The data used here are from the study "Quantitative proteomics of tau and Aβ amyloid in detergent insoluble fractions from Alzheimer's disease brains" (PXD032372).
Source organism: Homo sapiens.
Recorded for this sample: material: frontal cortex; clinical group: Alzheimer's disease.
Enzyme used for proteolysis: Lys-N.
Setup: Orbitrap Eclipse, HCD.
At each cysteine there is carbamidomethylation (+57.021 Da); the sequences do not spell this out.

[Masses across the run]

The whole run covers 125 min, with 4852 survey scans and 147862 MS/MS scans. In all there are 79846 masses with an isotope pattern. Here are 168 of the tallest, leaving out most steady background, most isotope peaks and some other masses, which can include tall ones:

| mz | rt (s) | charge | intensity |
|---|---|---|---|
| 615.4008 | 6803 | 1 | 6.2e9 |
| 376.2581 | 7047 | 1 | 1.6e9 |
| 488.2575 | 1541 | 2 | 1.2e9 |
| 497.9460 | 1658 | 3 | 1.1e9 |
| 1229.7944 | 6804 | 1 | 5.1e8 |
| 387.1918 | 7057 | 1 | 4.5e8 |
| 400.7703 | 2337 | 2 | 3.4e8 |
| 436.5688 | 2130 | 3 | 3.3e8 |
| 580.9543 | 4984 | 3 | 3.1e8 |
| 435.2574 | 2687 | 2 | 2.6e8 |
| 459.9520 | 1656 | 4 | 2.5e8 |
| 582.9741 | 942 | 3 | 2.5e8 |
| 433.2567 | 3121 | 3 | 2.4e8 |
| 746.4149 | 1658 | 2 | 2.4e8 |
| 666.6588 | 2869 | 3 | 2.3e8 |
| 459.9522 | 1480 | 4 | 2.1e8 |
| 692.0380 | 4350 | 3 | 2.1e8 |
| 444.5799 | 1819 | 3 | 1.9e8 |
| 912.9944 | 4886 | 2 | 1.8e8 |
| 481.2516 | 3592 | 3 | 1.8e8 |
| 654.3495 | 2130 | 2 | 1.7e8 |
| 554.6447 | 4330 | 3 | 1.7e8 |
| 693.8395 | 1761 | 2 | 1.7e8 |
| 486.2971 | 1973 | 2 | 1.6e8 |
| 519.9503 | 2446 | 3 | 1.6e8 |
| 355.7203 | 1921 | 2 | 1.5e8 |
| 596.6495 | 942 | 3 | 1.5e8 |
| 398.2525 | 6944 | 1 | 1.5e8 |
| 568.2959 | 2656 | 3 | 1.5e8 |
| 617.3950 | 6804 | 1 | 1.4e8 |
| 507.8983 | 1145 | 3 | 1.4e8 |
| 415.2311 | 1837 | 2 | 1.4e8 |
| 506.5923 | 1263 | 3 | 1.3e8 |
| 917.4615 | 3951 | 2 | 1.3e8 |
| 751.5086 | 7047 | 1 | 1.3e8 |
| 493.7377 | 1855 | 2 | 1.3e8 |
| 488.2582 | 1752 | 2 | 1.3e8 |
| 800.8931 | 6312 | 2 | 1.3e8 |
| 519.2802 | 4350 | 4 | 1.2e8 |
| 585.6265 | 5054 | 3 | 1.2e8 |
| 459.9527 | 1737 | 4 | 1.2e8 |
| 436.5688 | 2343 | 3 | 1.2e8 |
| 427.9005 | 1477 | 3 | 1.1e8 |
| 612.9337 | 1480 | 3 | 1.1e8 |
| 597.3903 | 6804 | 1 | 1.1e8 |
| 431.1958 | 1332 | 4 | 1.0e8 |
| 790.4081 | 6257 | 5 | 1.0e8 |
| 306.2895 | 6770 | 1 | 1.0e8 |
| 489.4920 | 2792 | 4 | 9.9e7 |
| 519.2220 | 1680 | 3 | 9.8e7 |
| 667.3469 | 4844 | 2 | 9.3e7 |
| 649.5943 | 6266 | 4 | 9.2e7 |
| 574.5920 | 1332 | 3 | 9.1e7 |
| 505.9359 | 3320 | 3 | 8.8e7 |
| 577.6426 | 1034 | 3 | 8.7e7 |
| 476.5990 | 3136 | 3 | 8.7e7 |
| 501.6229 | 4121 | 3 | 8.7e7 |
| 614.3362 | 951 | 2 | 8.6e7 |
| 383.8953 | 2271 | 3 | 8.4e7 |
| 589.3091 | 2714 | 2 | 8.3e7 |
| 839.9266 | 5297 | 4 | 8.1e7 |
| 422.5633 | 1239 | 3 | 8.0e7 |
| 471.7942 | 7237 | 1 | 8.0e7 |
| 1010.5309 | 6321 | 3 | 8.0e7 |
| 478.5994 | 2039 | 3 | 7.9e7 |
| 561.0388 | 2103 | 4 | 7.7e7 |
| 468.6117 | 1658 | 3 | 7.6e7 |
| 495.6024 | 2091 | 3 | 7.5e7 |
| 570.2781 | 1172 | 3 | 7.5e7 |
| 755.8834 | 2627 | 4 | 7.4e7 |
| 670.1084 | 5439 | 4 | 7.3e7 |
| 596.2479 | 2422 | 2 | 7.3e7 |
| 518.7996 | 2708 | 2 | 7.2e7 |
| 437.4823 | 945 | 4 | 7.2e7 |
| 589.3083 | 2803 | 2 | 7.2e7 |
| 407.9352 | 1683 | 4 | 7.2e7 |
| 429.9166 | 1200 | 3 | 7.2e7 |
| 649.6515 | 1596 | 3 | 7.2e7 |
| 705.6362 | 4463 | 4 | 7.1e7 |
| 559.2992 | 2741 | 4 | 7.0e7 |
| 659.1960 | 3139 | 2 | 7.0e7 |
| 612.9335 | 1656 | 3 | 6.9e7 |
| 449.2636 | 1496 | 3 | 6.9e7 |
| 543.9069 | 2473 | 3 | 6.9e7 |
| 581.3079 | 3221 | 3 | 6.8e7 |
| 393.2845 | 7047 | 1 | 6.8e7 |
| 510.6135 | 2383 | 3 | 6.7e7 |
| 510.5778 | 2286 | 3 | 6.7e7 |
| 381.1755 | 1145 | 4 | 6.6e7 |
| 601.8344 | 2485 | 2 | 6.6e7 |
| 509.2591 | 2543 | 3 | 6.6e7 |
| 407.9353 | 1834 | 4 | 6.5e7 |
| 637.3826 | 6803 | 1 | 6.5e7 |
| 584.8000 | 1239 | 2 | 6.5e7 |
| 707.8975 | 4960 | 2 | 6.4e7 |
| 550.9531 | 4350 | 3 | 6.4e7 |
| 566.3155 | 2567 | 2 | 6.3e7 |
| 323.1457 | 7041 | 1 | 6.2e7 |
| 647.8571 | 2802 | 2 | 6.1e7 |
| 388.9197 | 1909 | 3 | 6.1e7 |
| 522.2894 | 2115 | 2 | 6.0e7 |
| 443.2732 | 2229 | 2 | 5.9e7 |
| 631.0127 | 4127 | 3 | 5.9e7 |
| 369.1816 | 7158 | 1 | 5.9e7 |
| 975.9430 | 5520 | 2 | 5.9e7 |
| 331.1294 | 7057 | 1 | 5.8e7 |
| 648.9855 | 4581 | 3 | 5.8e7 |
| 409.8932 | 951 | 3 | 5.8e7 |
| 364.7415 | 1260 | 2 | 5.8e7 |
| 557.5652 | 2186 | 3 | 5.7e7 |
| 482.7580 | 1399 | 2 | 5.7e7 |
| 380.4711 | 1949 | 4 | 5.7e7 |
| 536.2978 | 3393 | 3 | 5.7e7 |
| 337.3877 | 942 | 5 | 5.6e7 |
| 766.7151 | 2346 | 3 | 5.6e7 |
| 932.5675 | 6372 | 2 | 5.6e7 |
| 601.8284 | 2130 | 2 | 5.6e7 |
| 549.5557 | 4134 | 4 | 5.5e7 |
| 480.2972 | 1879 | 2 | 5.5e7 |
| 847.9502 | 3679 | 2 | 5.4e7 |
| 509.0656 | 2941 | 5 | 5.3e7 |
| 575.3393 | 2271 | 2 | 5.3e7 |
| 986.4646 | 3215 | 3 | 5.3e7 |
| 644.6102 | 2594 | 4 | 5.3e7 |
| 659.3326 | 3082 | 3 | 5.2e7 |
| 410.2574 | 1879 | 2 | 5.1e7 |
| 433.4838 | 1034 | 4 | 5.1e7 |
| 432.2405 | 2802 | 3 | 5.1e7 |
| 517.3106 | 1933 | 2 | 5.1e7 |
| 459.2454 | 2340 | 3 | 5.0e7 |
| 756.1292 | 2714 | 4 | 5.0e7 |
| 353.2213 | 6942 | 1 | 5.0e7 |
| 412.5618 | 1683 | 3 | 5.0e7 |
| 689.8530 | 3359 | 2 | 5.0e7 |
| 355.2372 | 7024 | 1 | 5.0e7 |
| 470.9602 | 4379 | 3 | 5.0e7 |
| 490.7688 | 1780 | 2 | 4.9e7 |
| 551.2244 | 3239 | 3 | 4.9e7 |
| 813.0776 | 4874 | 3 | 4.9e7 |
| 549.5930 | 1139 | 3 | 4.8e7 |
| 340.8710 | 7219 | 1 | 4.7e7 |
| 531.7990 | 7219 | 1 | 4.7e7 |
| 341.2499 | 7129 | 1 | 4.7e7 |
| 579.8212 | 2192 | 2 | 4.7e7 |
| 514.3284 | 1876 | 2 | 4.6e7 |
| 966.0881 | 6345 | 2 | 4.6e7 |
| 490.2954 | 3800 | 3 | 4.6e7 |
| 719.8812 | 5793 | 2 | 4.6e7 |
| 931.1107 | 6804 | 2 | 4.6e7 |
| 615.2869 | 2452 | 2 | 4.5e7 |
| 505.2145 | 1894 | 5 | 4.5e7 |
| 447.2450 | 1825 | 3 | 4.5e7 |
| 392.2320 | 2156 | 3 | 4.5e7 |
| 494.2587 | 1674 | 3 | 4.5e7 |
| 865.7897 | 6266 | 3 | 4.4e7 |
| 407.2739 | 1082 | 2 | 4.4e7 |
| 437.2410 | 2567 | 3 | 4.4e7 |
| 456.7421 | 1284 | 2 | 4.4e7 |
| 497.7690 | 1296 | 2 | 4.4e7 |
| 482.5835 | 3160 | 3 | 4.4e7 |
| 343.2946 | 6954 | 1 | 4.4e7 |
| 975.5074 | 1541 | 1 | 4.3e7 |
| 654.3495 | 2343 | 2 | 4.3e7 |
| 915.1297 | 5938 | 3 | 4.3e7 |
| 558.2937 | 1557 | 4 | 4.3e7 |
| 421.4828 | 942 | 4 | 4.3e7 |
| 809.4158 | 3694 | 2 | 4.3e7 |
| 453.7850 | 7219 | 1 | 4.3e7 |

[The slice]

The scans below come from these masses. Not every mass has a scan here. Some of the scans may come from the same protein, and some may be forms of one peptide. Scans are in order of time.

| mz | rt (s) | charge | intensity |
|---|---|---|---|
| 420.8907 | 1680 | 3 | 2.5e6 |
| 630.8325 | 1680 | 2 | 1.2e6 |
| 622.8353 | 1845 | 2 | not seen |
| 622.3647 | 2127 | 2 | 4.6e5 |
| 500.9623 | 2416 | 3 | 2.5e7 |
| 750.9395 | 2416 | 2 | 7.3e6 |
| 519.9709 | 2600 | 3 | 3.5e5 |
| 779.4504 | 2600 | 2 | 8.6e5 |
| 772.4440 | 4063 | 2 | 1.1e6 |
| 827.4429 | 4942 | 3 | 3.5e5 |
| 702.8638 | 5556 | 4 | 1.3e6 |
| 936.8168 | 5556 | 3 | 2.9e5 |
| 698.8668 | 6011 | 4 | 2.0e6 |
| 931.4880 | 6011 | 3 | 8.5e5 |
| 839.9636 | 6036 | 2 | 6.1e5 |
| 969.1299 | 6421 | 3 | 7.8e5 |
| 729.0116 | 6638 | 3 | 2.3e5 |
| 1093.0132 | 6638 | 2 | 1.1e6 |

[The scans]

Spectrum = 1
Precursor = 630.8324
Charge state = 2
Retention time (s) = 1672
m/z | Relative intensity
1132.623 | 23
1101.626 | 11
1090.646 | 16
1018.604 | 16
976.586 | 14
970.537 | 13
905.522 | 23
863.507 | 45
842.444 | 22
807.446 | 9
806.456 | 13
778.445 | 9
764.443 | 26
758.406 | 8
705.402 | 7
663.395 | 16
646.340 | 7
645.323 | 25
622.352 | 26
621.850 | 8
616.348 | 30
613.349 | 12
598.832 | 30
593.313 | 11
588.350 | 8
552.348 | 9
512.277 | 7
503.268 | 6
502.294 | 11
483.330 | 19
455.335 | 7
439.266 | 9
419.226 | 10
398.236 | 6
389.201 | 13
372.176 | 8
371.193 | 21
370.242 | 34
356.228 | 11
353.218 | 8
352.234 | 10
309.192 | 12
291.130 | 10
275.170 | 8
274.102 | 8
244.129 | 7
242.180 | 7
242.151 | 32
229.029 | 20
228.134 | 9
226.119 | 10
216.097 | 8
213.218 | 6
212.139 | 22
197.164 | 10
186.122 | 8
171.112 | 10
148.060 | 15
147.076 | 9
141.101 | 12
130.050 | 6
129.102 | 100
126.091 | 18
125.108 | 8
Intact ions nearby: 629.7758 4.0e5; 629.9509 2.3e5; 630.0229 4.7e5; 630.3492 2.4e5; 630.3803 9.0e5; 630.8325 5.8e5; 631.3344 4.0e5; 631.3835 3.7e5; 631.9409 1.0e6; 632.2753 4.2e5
Sequence: KGGIM[+15.9949]LPEKSQG
Reliability: secure, 99%
Other contenders: none
From: 10 kDa heat shock protein, mitochondrial (HSPE1, P61604)
Fragment matches: b6 (616.348); parent-CH4SO^2 (598.832); y6 (645.323); b8 (842.444); y7-NH3^2 (371.193); b9 (970.537); b11^2 (593.313); b4 (356.228); y4 (419.226); y3 (291.130); b3-NH3 (226.119); b8-CH4SO (778.445); b6-CH4SO (552.348); b5-CH4SO (439.266); y3-NH3 (274.102); b2 (186.122); y7 (758.406); a6 (588.350); b5 (503.268)

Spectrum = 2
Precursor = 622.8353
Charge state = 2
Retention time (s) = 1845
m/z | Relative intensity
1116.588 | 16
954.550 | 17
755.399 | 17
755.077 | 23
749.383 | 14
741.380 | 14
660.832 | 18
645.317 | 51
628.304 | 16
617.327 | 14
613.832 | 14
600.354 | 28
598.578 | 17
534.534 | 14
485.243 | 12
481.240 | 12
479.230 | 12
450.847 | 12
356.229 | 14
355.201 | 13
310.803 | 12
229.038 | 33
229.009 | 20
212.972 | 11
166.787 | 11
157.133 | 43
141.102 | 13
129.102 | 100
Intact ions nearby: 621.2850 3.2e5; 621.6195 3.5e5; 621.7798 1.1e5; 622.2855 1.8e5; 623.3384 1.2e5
Relative to scan 1, the neutral mass is about 15.99 Da lighter. Recurring here: that scan's b4 and y6. Moved by the same mass: scan 1's b6 to 600.354, b9 to 954.550.
Sequence: KGGIMLPEKSQG
Reliability: probable, 90%
Other contenders: none
From: 10 kDa heat shock protein, mitochondrial (HSPE1, P61604)
Fragment matches: y6 (645.317); b6 (600.354); b9 (954.550); y6-NH3 (628.304); y11 (1116.588); y7-NH3 (741.380); b4 (356.229); parent-H2O^2 (613.832); PEK internal (355.201)

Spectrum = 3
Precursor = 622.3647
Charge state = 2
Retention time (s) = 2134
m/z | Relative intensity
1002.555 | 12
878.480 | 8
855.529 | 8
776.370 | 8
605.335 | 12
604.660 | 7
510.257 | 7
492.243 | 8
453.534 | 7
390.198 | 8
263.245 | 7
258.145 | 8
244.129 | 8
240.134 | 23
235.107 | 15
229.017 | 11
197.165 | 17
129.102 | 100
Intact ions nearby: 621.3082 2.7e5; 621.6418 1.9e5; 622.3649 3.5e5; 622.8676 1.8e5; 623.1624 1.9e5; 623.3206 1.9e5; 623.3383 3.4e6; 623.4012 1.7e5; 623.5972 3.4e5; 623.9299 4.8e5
Sequence: KILIEGTVKNE
Reliability: probable, 90%
Other contenders: none
From: Sodium channel regulatory subunit beta-4 (SCN4B, Q8IWT1)
Fragment matches: y9 (1002.555); y3 (390.198); y7 (776.370)

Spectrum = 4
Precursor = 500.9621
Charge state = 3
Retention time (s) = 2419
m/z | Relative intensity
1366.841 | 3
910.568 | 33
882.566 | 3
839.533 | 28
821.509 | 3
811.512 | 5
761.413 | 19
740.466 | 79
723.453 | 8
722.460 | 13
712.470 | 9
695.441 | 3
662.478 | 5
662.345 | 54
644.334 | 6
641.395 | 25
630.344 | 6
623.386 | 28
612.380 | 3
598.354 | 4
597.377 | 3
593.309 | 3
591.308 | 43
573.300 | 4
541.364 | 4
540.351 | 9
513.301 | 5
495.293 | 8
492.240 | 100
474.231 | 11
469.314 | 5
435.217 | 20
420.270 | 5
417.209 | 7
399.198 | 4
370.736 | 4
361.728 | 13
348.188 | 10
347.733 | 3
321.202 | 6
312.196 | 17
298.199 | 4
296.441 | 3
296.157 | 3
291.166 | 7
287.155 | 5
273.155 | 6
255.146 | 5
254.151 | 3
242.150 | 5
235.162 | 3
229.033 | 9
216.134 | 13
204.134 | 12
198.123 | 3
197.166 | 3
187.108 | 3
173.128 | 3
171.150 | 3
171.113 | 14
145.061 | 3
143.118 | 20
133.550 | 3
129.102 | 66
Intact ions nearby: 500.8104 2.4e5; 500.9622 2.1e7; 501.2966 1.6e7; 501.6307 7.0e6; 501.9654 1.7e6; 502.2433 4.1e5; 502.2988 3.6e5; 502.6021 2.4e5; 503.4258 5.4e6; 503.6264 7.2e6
Sequence: KVLQATVVAVGSGSKG
Reliability: secure, 99%
Other contenders: none
From: 10 kDa heat shock protein, mitochondrial (HSPE1, P61604)
Fragment matches: y6 (492.240); b7 (740.466); y8 (662.345); y7 (591.308); b9 (910.568); b6-H2O (623.386); b8 (839.533); b6 (641.395); VA-CO internal (143.118); y5 (435.217); y9 (761.413); b6-H2O^2 (312.196); VA internal (171.113); SK internal (216.134); b7-H2O^2 (361.728); b7-H2O (722.460); y2 (204.134); y6-H2O (474.231); y4 (348.188); a7 (712.470); b5 (540.351); y5-H2O (417.209); y3 (291.166); y3-H2O (273.155); y8-H2O (644.334); b6^2 (321.202); y7-H2O^2 (287.155); b8^2 (420.270); b4 (469.314); LQ internal (242.150); b7^2 (370.736); y7-H2O (573.300); y2-NH3 (187.108); SK-H2O internal (198.123); y7^2 (296.157); GS internal (145.061); b4^2 (235.162)

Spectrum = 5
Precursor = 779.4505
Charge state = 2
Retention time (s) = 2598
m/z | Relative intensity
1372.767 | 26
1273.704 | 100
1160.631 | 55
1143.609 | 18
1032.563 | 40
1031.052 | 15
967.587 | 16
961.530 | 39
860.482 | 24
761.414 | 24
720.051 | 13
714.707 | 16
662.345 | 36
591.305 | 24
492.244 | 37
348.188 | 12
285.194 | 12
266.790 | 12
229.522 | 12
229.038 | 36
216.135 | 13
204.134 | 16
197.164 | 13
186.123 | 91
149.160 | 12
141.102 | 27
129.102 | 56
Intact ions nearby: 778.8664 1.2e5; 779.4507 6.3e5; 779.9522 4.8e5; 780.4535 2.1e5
Relative to scan 4, the neutral mass is about 57.02 Da heavier. The peaks in common include that scan's y2, y4, y6, y7, y8 and y9. Shifted by that mass: scan 4's b9 to 967.587 (b10 here).
Sequence: GKVLQATVVAVGSGSKG
Reliability: probable, 90%
Other contenders: none
Fragment matches: y14 (1273.704); b2 (186.123); y13 (1160.631); y12 (1032.563); y11 (961.530); y6 (492.244); y8 (662.345); y15 (1372.767); y7 (591.305); y9 (761.414); y10 (860.482); y13-NH3 (1143.609); b10 (967.587); y2 (204.134); SK internal (216.135); b3 (285.194); y4 (348.188)

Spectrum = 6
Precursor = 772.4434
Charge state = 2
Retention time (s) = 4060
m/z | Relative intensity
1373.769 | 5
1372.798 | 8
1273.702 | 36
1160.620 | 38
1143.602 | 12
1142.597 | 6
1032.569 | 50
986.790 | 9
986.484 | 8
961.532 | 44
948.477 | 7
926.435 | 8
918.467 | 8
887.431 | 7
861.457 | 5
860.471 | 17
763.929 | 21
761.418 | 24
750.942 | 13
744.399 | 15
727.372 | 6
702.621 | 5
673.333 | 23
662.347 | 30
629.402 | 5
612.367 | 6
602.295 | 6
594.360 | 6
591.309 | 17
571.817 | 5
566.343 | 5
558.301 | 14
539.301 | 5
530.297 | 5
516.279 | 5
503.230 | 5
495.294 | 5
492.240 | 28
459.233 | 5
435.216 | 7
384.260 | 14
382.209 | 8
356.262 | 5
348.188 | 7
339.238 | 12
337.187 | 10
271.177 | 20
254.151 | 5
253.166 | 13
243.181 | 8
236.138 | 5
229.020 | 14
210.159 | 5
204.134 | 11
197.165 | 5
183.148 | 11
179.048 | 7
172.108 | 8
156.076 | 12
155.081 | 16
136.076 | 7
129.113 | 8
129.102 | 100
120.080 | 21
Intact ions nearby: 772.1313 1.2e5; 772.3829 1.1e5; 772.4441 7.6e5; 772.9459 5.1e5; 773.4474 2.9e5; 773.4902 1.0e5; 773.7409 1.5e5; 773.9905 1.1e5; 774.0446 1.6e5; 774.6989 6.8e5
Relative to scan 4, this peptide measures about 43.01 Da heavier. Shared peaks include that scan's y2, y4, y5, y6, y7, y8 and y9.
Sequence: [+43.0058]-KVLQATVVAVGSGSKG
Reliability: probable, 90%
Other contenders: none
From: 10 kDa heat shock protein, mitochondrial (HSPE1, P61604)
Fragment matches: y12 (1032.569); y11 (961.532); y13 (1160.620); y14 (1273.702); y8 (662.347); y6 (492.240); y9 (761.418); parent-NH3^2 (763.929); b2 (271.177); y7 (591.309); b3 (384.260); b2-H2O (253.166); y13-NH3 (1143.602); y2 (204.134); a2 (243.181); b1 (172.108); y4 (348.188); y5 (435.216); b2-NH3 (254.151); b4-NH3 (495.294); a3 (356.262); y13-H2O^2 (571.817)

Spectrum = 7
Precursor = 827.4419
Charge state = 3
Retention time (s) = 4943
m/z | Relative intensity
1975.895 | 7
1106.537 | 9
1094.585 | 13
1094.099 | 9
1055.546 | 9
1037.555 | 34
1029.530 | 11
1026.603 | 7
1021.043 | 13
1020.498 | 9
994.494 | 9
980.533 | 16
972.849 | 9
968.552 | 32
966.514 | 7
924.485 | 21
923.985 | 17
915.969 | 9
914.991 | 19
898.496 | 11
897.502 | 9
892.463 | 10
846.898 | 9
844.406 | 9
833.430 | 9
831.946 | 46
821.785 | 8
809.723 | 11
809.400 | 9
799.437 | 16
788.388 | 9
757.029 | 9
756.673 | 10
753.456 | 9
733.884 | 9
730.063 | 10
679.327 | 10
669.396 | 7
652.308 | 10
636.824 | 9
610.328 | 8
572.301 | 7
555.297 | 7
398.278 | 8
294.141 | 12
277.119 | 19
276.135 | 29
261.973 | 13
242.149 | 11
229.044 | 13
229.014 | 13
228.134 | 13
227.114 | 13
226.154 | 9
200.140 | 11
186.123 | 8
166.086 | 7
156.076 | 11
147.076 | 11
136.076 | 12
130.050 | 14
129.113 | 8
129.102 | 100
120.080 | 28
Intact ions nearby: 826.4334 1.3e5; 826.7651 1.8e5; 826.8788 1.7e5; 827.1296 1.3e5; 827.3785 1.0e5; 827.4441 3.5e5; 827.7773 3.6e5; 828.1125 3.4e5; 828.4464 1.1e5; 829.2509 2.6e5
Sequence: KGLVNLQSGAPKPEENPSLNIQF
Reliability: secure, 99%
Other contenders: none
From: AP-3 complex subunit mu-1 (AP3M1, Q9Y2T2)
Fragment matches: b16^2 (831.946); b20^2 (1037.555); b10 (968.552); y2-H2O (276.135); imm F (120.080); b18^2+i (924.485); y2-NH3 (277.119); b18-H2O^2 (914.991); b18^2 (923.985); b19^2 (980.533); y2 (294.141); b21^2 (1094.099); b9 (897.502); b7 (753.456); b2 (186.123); b4 (398.278); y1 (166.086)

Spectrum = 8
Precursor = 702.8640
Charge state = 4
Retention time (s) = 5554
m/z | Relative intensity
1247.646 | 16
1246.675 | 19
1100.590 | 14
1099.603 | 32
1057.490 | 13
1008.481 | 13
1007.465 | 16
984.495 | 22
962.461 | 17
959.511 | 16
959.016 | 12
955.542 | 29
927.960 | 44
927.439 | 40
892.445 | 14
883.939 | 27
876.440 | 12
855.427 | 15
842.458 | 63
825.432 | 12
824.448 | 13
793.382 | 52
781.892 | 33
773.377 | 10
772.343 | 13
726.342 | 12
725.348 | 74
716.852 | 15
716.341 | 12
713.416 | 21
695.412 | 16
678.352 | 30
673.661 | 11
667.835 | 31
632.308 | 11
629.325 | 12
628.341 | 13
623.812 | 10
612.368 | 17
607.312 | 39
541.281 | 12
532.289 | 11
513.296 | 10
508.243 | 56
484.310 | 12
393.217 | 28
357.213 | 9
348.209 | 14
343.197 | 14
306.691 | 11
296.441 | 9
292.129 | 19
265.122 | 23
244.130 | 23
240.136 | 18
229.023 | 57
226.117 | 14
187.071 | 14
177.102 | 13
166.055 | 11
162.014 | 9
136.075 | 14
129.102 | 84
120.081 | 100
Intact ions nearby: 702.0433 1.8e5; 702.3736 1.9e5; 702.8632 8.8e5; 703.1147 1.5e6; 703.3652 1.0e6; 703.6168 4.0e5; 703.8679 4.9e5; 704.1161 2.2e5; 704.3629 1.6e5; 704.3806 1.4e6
Sequence: KELLQTELSGFLDAQKDVDAVDKVM[+15.9949]
Reliability: secure, 99%
Other contenders: none
From: Protein S100-A1 (S100A1, P23297)
Fragment matches: imm F (120.081); y13^2 (725.348); b7 (842.458); y4 (508.243); y7 (793.382); y17^2 (927.439); y5 (607.312); y14^2 (781.892); b10 (1099.603); y12^2 (667.835); y6 (678.352); b8 (955.542); y3 (393.217); y16^2 (883.939); KD internal (244.130); y2 (265.122); b6 (713.416); b11 (1246.675); SGF internal (292.129); b2-H2O (240.136); b5 (612.368); b6-H2O (695.412); b17^2+i (959.511); y9 (1007.465); y15^2 (855.427); b6-H2O^2 (348.209); y8 (892.445); LQT internal (343.197); DA internal (187.071); b7-H2O (824.448); y13-H2O^2 (716.341); b17^2 (959.016); b4 (484.310); b7-NH3 (825.432); y1 (166.055); b5^2 (306.691); y11^2 (632.308); y14-NH3^2 (773.377); y11-NH3^2 (623.812); b6^2 (357.213)

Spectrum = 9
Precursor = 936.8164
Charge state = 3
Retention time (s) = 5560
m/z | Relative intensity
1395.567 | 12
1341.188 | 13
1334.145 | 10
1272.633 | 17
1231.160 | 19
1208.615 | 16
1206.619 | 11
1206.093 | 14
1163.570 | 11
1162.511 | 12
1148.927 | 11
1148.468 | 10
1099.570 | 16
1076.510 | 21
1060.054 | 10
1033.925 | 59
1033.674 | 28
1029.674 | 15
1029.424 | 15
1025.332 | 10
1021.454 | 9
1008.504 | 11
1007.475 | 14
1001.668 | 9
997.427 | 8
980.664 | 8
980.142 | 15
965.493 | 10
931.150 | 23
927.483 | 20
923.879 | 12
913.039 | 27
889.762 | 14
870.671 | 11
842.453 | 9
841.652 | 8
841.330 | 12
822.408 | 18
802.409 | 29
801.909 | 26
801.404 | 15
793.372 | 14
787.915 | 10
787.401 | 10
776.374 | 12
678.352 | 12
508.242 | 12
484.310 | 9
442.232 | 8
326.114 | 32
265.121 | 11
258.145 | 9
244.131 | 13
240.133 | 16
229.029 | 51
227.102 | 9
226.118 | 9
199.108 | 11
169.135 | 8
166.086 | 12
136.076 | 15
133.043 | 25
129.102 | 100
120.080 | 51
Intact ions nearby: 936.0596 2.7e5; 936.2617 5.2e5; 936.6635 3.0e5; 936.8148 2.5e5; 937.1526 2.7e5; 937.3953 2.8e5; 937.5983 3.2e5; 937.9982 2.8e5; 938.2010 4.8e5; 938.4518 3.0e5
The same neutral mass as scan 8, in a different charge state and at about the same time. The peaks in common include scan 8's b4, b7, y2, y4, y6, y7 and y9.
Sequence: KELLQTELSGFLDAQKDVDAVDKVM[+15.9949]
Reliability: probable, 90%
Other contenders: none
From: Protein S100-A1 (S100A1, P23297)
Fragment matches: imm F (120.080); parent-NH3^3 (931.150); b22^2 (1208.615); b2-H2O (240.133); y7 (793.372); y9 (1007.475); y6 (678.352); y4 (508.242); y2 (265.121); b7 (842.453); b4 (484.310); b2 (258.145)

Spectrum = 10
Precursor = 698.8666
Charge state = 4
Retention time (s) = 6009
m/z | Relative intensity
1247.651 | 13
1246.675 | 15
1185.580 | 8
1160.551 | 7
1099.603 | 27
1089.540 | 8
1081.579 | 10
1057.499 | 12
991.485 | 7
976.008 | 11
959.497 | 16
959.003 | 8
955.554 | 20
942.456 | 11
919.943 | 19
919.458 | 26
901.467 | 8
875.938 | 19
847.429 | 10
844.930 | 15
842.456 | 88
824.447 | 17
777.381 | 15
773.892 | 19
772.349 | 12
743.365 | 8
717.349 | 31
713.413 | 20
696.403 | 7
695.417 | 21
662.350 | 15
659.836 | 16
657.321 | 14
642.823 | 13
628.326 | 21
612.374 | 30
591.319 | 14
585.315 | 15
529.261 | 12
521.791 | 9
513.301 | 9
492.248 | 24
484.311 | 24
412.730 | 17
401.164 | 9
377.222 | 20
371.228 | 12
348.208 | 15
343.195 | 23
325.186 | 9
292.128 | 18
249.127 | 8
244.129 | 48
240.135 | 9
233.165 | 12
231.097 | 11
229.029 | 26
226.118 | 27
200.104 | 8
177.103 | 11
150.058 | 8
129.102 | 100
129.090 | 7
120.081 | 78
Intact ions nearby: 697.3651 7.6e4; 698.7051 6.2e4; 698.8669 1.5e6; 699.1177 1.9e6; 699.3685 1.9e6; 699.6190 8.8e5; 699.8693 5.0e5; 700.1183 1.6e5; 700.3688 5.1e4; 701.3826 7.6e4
Relative to scan 8, the neutral mass is about 15.99 Da lighter. The peaks in common include that scan's b4, b5, b6, b7, b8, b10, b11 and b17^2. Shifted by that mass: that scan's y2 to 249.127, y3 to 377.222, y4 to 492.248, y5 to 591.319, y6 to 662.350.
Sequence: KELLQTELSGFLDAQKDVDAVDKVM
Reliability: secure, 99%
Other contenders: none
From: Protein S100-A1 (S100A1, P23297)
Fragment matches: b7 (842.456); imm F (120.081); KD internal (244.129); y13^2 (717.349); b5 (612.374); b10 (1099.603); y17^2 (919.458); y4 (492.248); b4 (484.311); LQT internal (343.195); b6-H2O (695.417); b6 (713.413); b8 (955.554); y3 (377.222); y16^2 (875.938); y14^2 (773.892); SGF internal (292.128); b7-H2O (824.447); b7-H2O^2 (412.730); y12^2 (659.836); b17^2+i (959.497); y7 (777.381); b11 (1246.675); y6 (662.350); b6-H2O^2 (348.208); y5 (591.319); y11 (1247.651); b3 (371.228); TE internal (231.097); y18^2 (976.008); b10-H2O (1081.579); y15^2 (847.429); DVDA internal (401.164); b9^2 (521.791); LQT-H2O internal (325.186); b2-H2O (240.135); y1 (150.058); b17^2 (959.003); y2 (249.127); AQ internal (200.104); b6-NH3 (696.403); y9 (991.485)

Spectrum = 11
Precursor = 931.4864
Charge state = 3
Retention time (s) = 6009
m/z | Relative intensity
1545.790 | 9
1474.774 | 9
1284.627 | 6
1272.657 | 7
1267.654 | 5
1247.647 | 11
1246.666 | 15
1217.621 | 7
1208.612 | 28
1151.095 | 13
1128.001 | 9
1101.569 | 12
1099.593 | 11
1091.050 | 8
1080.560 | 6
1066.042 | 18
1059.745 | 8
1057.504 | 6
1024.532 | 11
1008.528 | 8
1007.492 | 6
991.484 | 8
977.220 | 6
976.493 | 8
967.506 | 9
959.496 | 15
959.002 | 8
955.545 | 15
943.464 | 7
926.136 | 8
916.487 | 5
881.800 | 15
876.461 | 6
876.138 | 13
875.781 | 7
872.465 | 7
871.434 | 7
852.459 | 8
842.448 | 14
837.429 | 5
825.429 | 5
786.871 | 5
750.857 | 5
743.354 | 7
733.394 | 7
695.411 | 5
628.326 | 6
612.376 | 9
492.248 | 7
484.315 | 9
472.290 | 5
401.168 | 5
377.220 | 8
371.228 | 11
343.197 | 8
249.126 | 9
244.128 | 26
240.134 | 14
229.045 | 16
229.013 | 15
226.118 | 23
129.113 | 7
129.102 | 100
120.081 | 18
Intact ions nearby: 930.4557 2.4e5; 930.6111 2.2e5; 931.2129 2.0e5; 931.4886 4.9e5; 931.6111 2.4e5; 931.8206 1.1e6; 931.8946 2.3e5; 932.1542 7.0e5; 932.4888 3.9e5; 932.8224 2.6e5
The same neutral mass as scan 10, in a different charge state and at about the same time. Shared peaks include that scan's b10, b11, b17^2, y2, y3, y4, y9 and y11.
Sequence: KELLQTELSGFLDAQKDVDAVDKVM
Reliability: secure, 99%
Other contenders: none
From: Protein S100-A1 (S100A1, P23297)
Fragment matches: b22^2 (1208.612); KD internal (244.128); imm F (120.081); b19^2 (1066.042); b11 (1246.666); b17^2+i (959.496); b8 (955.545); b7 (842.448); b2-H2O (240.134); b21^2 (1151.095); b20^2 (1101.569); y11 (1247.647); b10 (1099.593); b3 (371.228); b5 (612.376); b4 (484.315); b13 (1474.774); y2 (249.126); b14 (1545.790); y3 (377.220); y9 (991.484); LQT internal (343.197); b18^2 (1008.528); b17^2 (959.002); y20^2 (1091.050); b23^2 (1272.657); y4 (492.248); y8 (876.461); b7-NH3 (825.429); b6-H2O (695.411); DVDA internal (401.168); b15^2 (837.429)

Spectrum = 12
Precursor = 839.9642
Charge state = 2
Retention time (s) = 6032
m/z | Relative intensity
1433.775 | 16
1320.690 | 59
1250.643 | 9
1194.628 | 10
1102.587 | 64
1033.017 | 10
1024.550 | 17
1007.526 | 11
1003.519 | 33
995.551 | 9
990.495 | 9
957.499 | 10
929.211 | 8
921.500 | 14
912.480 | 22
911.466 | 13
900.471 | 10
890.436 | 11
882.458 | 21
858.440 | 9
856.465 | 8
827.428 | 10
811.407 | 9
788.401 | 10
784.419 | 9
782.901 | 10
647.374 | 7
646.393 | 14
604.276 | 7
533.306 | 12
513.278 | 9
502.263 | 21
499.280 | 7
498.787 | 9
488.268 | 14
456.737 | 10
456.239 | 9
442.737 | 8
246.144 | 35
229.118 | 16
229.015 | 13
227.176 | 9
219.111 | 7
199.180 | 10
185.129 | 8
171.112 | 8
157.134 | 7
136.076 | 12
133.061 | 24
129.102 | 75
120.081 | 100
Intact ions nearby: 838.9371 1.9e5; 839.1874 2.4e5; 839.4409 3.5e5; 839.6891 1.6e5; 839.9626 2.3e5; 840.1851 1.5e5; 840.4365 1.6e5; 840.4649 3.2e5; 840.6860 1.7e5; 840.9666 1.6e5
Sequence: KYQILNNEVFAILN
Reliability: secure, 99%
Other contenders: none
From: Cytoplasmic FMR1-interacting protein 2 (CYFIP2, Q96F07)
Fragment matches: imm F (120.081); b9 (1102.587); b11 (1320.690); y2 (246.144); b8 (1003.519); y1 (133.061); b8^2 (502.263); b12 (1433.775); y2-NH3 (229.118); b5 (646.393); imm Y (136.076); b4 (533.306); IL-CO internal (199.180); IL internal (227.176); AI internal (185.129); b7-H2O (856.465); FA internal (219.111); AI-CO internal (157.134)

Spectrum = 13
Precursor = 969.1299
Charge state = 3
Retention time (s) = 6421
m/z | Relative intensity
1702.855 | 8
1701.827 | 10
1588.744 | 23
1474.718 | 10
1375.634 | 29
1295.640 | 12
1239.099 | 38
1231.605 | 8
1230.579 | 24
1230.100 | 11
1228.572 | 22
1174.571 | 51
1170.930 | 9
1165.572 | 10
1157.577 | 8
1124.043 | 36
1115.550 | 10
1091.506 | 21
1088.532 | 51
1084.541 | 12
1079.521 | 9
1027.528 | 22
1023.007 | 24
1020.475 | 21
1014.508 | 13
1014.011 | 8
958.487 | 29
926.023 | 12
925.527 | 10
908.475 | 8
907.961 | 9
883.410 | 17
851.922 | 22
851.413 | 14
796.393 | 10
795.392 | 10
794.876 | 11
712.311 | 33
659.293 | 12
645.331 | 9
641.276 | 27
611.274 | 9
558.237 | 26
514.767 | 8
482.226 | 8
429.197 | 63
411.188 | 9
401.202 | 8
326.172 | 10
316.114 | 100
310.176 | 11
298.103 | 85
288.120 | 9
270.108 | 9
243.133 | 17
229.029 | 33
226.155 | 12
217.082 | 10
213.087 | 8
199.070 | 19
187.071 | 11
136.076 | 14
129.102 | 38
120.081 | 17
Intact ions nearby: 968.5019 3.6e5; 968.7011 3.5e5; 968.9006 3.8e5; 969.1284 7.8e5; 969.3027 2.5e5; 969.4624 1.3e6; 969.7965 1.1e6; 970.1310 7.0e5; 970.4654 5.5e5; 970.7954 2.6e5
Sequence: [+42.0106]-GSELETAMETLINVFHAHSGKEGDKY
Reliability: secure, 99%
Other contenders: none
From: Protein S100-A1 (S100A1, P23297)
Fragment matches: b3 (316.114); b3-H2O (298.103); b4 (429.197); y19^2 (1088.532); y21^2 (1174.571); y22^2 (1239.099); y20^2 (1124.043); b7-H2O (712.311); y17^2 (958.487); y12 (1375.634); b6-H2O (641.276); b5 (558.237); y22-NH3^2 (1230.579); y18^2 (1023.007); y14 (1588.744); y11 (1228.572); y15^2+i (851.922); y9 (1020.475); y10 (1091.506); SE-H2O internal (199.070); y8 (883.410); EL internal (243.133); imm F (120.081); y15^2 (851.413); imm Y (136.076); y18-NH3^2 (1014.508); y23^2 (1295.640); b6 (659.293); y22-H2O^2 (1230.100); b2 (187.071); y2 (310.176); y14^2 (794.876); y20-NH3^2 (1115.550); y21-H2O^2 (1165.572); y15 (1701.827); y13 (1474.718); SE internal (217.082); y7 (796.393); y16^2 (907.961); a3 (288.120); y5 (611.274); b4-H2O (411.188); y19-H2O^2 (1079.521); y4 (482.226); y18-H2O^2 (1014.011); a4 (401.202)

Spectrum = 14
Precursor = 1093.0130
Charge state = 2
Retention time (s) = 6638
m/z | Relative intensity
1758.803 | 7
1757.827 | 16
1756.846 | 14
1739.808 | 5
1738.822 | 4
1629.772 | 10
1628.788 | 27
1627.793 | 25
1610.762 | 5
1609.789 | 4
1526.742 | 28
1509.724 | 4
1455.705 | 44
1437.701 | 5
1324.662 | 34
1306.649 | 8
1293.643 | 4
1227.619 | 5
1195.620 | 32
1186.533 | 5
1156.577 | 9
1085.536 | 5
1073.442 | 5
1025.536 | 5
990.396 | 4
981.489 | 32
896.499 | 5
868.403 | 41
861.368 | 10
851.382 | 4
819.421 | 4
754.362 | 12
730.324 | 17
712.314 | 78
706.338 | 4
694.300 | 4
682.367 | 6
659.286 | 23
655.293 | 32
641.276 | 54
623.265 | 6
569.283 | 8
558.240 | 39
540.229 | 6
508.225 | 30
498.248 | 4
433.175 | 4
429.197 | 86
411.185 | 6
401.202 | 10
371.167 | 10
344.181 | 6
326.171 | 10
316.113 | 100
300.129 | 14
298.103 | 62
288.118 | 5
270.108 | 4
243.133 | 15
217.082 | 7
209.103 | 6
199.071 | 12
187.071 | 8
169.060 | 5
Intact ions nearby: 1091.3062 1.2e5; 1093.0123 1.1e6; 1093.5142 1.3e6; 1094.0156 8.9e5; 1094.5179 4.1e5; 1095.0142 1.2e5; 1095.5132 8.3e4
Compared with scan 13, the neutral mass is about 720.36 Da lighter. Recurring here: scan 13's b2, b3, b4, b5 and b6. Shifted by that mass: scan 13's y11 to 508.225 (y5 here), y12 to 655.293 (y6 here), y13 to 754.362 (y7 here), y14 to 868.403 (y8 here), y15 to 981.489 (y9 here).
Sequence: [+42.0106]-GSELETAMETLINVFHAHSG
Reliability: secure, 99%
Other contenders: none
From: Protein S100-A1 (S100A1, P23297)
Fragment matches: b3 (316.113); b4 (429.197); b7-H2O (712.314); b3-H2O (298.103); b6-H2O (641.276); y13 (1455.705); y8 (868.403); b5 (558.240); y12 (1324.662); y6 (655.293); y11 (1195.620); y9 (981.489); y5 (508.225); y14 (1526.742); y15+i (1628.788); y15 (1627.793); b6 (659.286); b7 (730.324); EL internal (243.133); y3 (300.129); SE-H2O internal (199.071); y7 (754.362); a4 (401.202); LET-H2O internal (326.171); b8 (861.368); y4 (371.167); b2 (187.071); y12-H2O (1306.649); SE internal (217.082); LET internal (344.181); b4-H2O (411.185); b5-H2O (540.229); HA internal (209.103); b10-H2O (1073.442); y16-NH3 (1739.808); y13-H2O (1437.701); a3 (288.118); y15-NH3 (1610.762); b2-H2O (169.060); b11-H2O (1186.533); y16-H2O (1738.822); y8-NH3 (851.382); y14-NH3 (1509.724); NVFH internal (498.248); ETAM internal (433.175); y15-H2O (1609.789)

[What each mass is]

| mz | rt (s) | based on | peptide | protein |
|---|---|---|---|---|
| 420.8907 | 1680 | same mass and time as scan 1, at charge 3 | KGGIM[+15.9949]LPEKSQG | HSPE1 |
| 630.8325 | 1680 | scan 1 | KGGIM[+15.9949]LPEKSQG | HSPE1 |
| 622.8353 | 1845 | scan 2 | KGGIMLPEKSQG | HSPE1 |
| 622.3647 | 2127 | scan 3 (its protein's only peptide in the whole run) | KILIEGTVKNE | SCN4B (rests on one peptide) |
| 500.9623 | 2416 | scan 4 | KVLQATVVAVGSGSKG | HSPE1 |
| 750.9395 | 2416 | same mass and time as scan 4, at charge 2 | KVLQATVVAVGSGSKG | HSPE1 |
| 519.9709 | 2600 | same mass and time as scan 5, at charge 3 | GKVLQATVVAVGSGSKG | - |
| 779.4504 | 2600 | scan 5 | GKVLQATVVAVGSGSKG | - |
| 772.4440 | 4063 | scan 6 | [+43.0058]-KVLQATVVAVGSGSKG | HSPE1 |
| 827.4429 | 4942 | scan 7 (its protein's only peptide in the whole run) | KGLVNLQSGAPKPEENPSLNIQF | AP3M1 (rests on one peptide) |
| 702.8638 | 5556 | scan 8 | KELLQTELSGFLDAQKDVDAVDKVM[+15.9949] | S100A1 |
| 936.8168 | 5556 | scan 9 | KELLQTELSGFLDAQKDVDAVDKVM[+15.9949] | S100A1 |
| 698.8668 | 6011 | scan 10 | KELLQTELSGFLDAQKDVDAVDKVM | S100A1 |
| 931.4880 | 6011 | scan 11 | KELLQTELSGFLDAQKDVDAVDKVM | S100A1 |
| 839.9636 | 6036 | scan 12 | KYQILNNEVFAILN | CYFIP2 |
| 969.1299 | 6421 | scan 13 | [+42.0106]-GSELETAMETLINVFHAHSGKEGDKY | S100A1 |
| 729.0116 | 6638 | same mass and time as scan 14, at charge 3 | [+42.0106]-GSELETAMETLINVFHAHSG | S100A1 |
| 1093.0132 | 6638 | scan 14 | [+42.0106]-GSELETAMETLINVFHAHSG | S100A1 |

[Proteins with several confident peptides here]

- Scans 1, 2, 4 and 6: 2 peptides of 10 kDa heat shock protein, mitochondrial (HSPE1, P61604). These scans cover residues 28-55 of its 102 residues.
- Scans 8, 9, 10, 11, 13 and 14: 3 peptides of Protein S100-A1 (S100A1, P23297). These scans cover residues 2-27 and 35-59 of its 94 residues.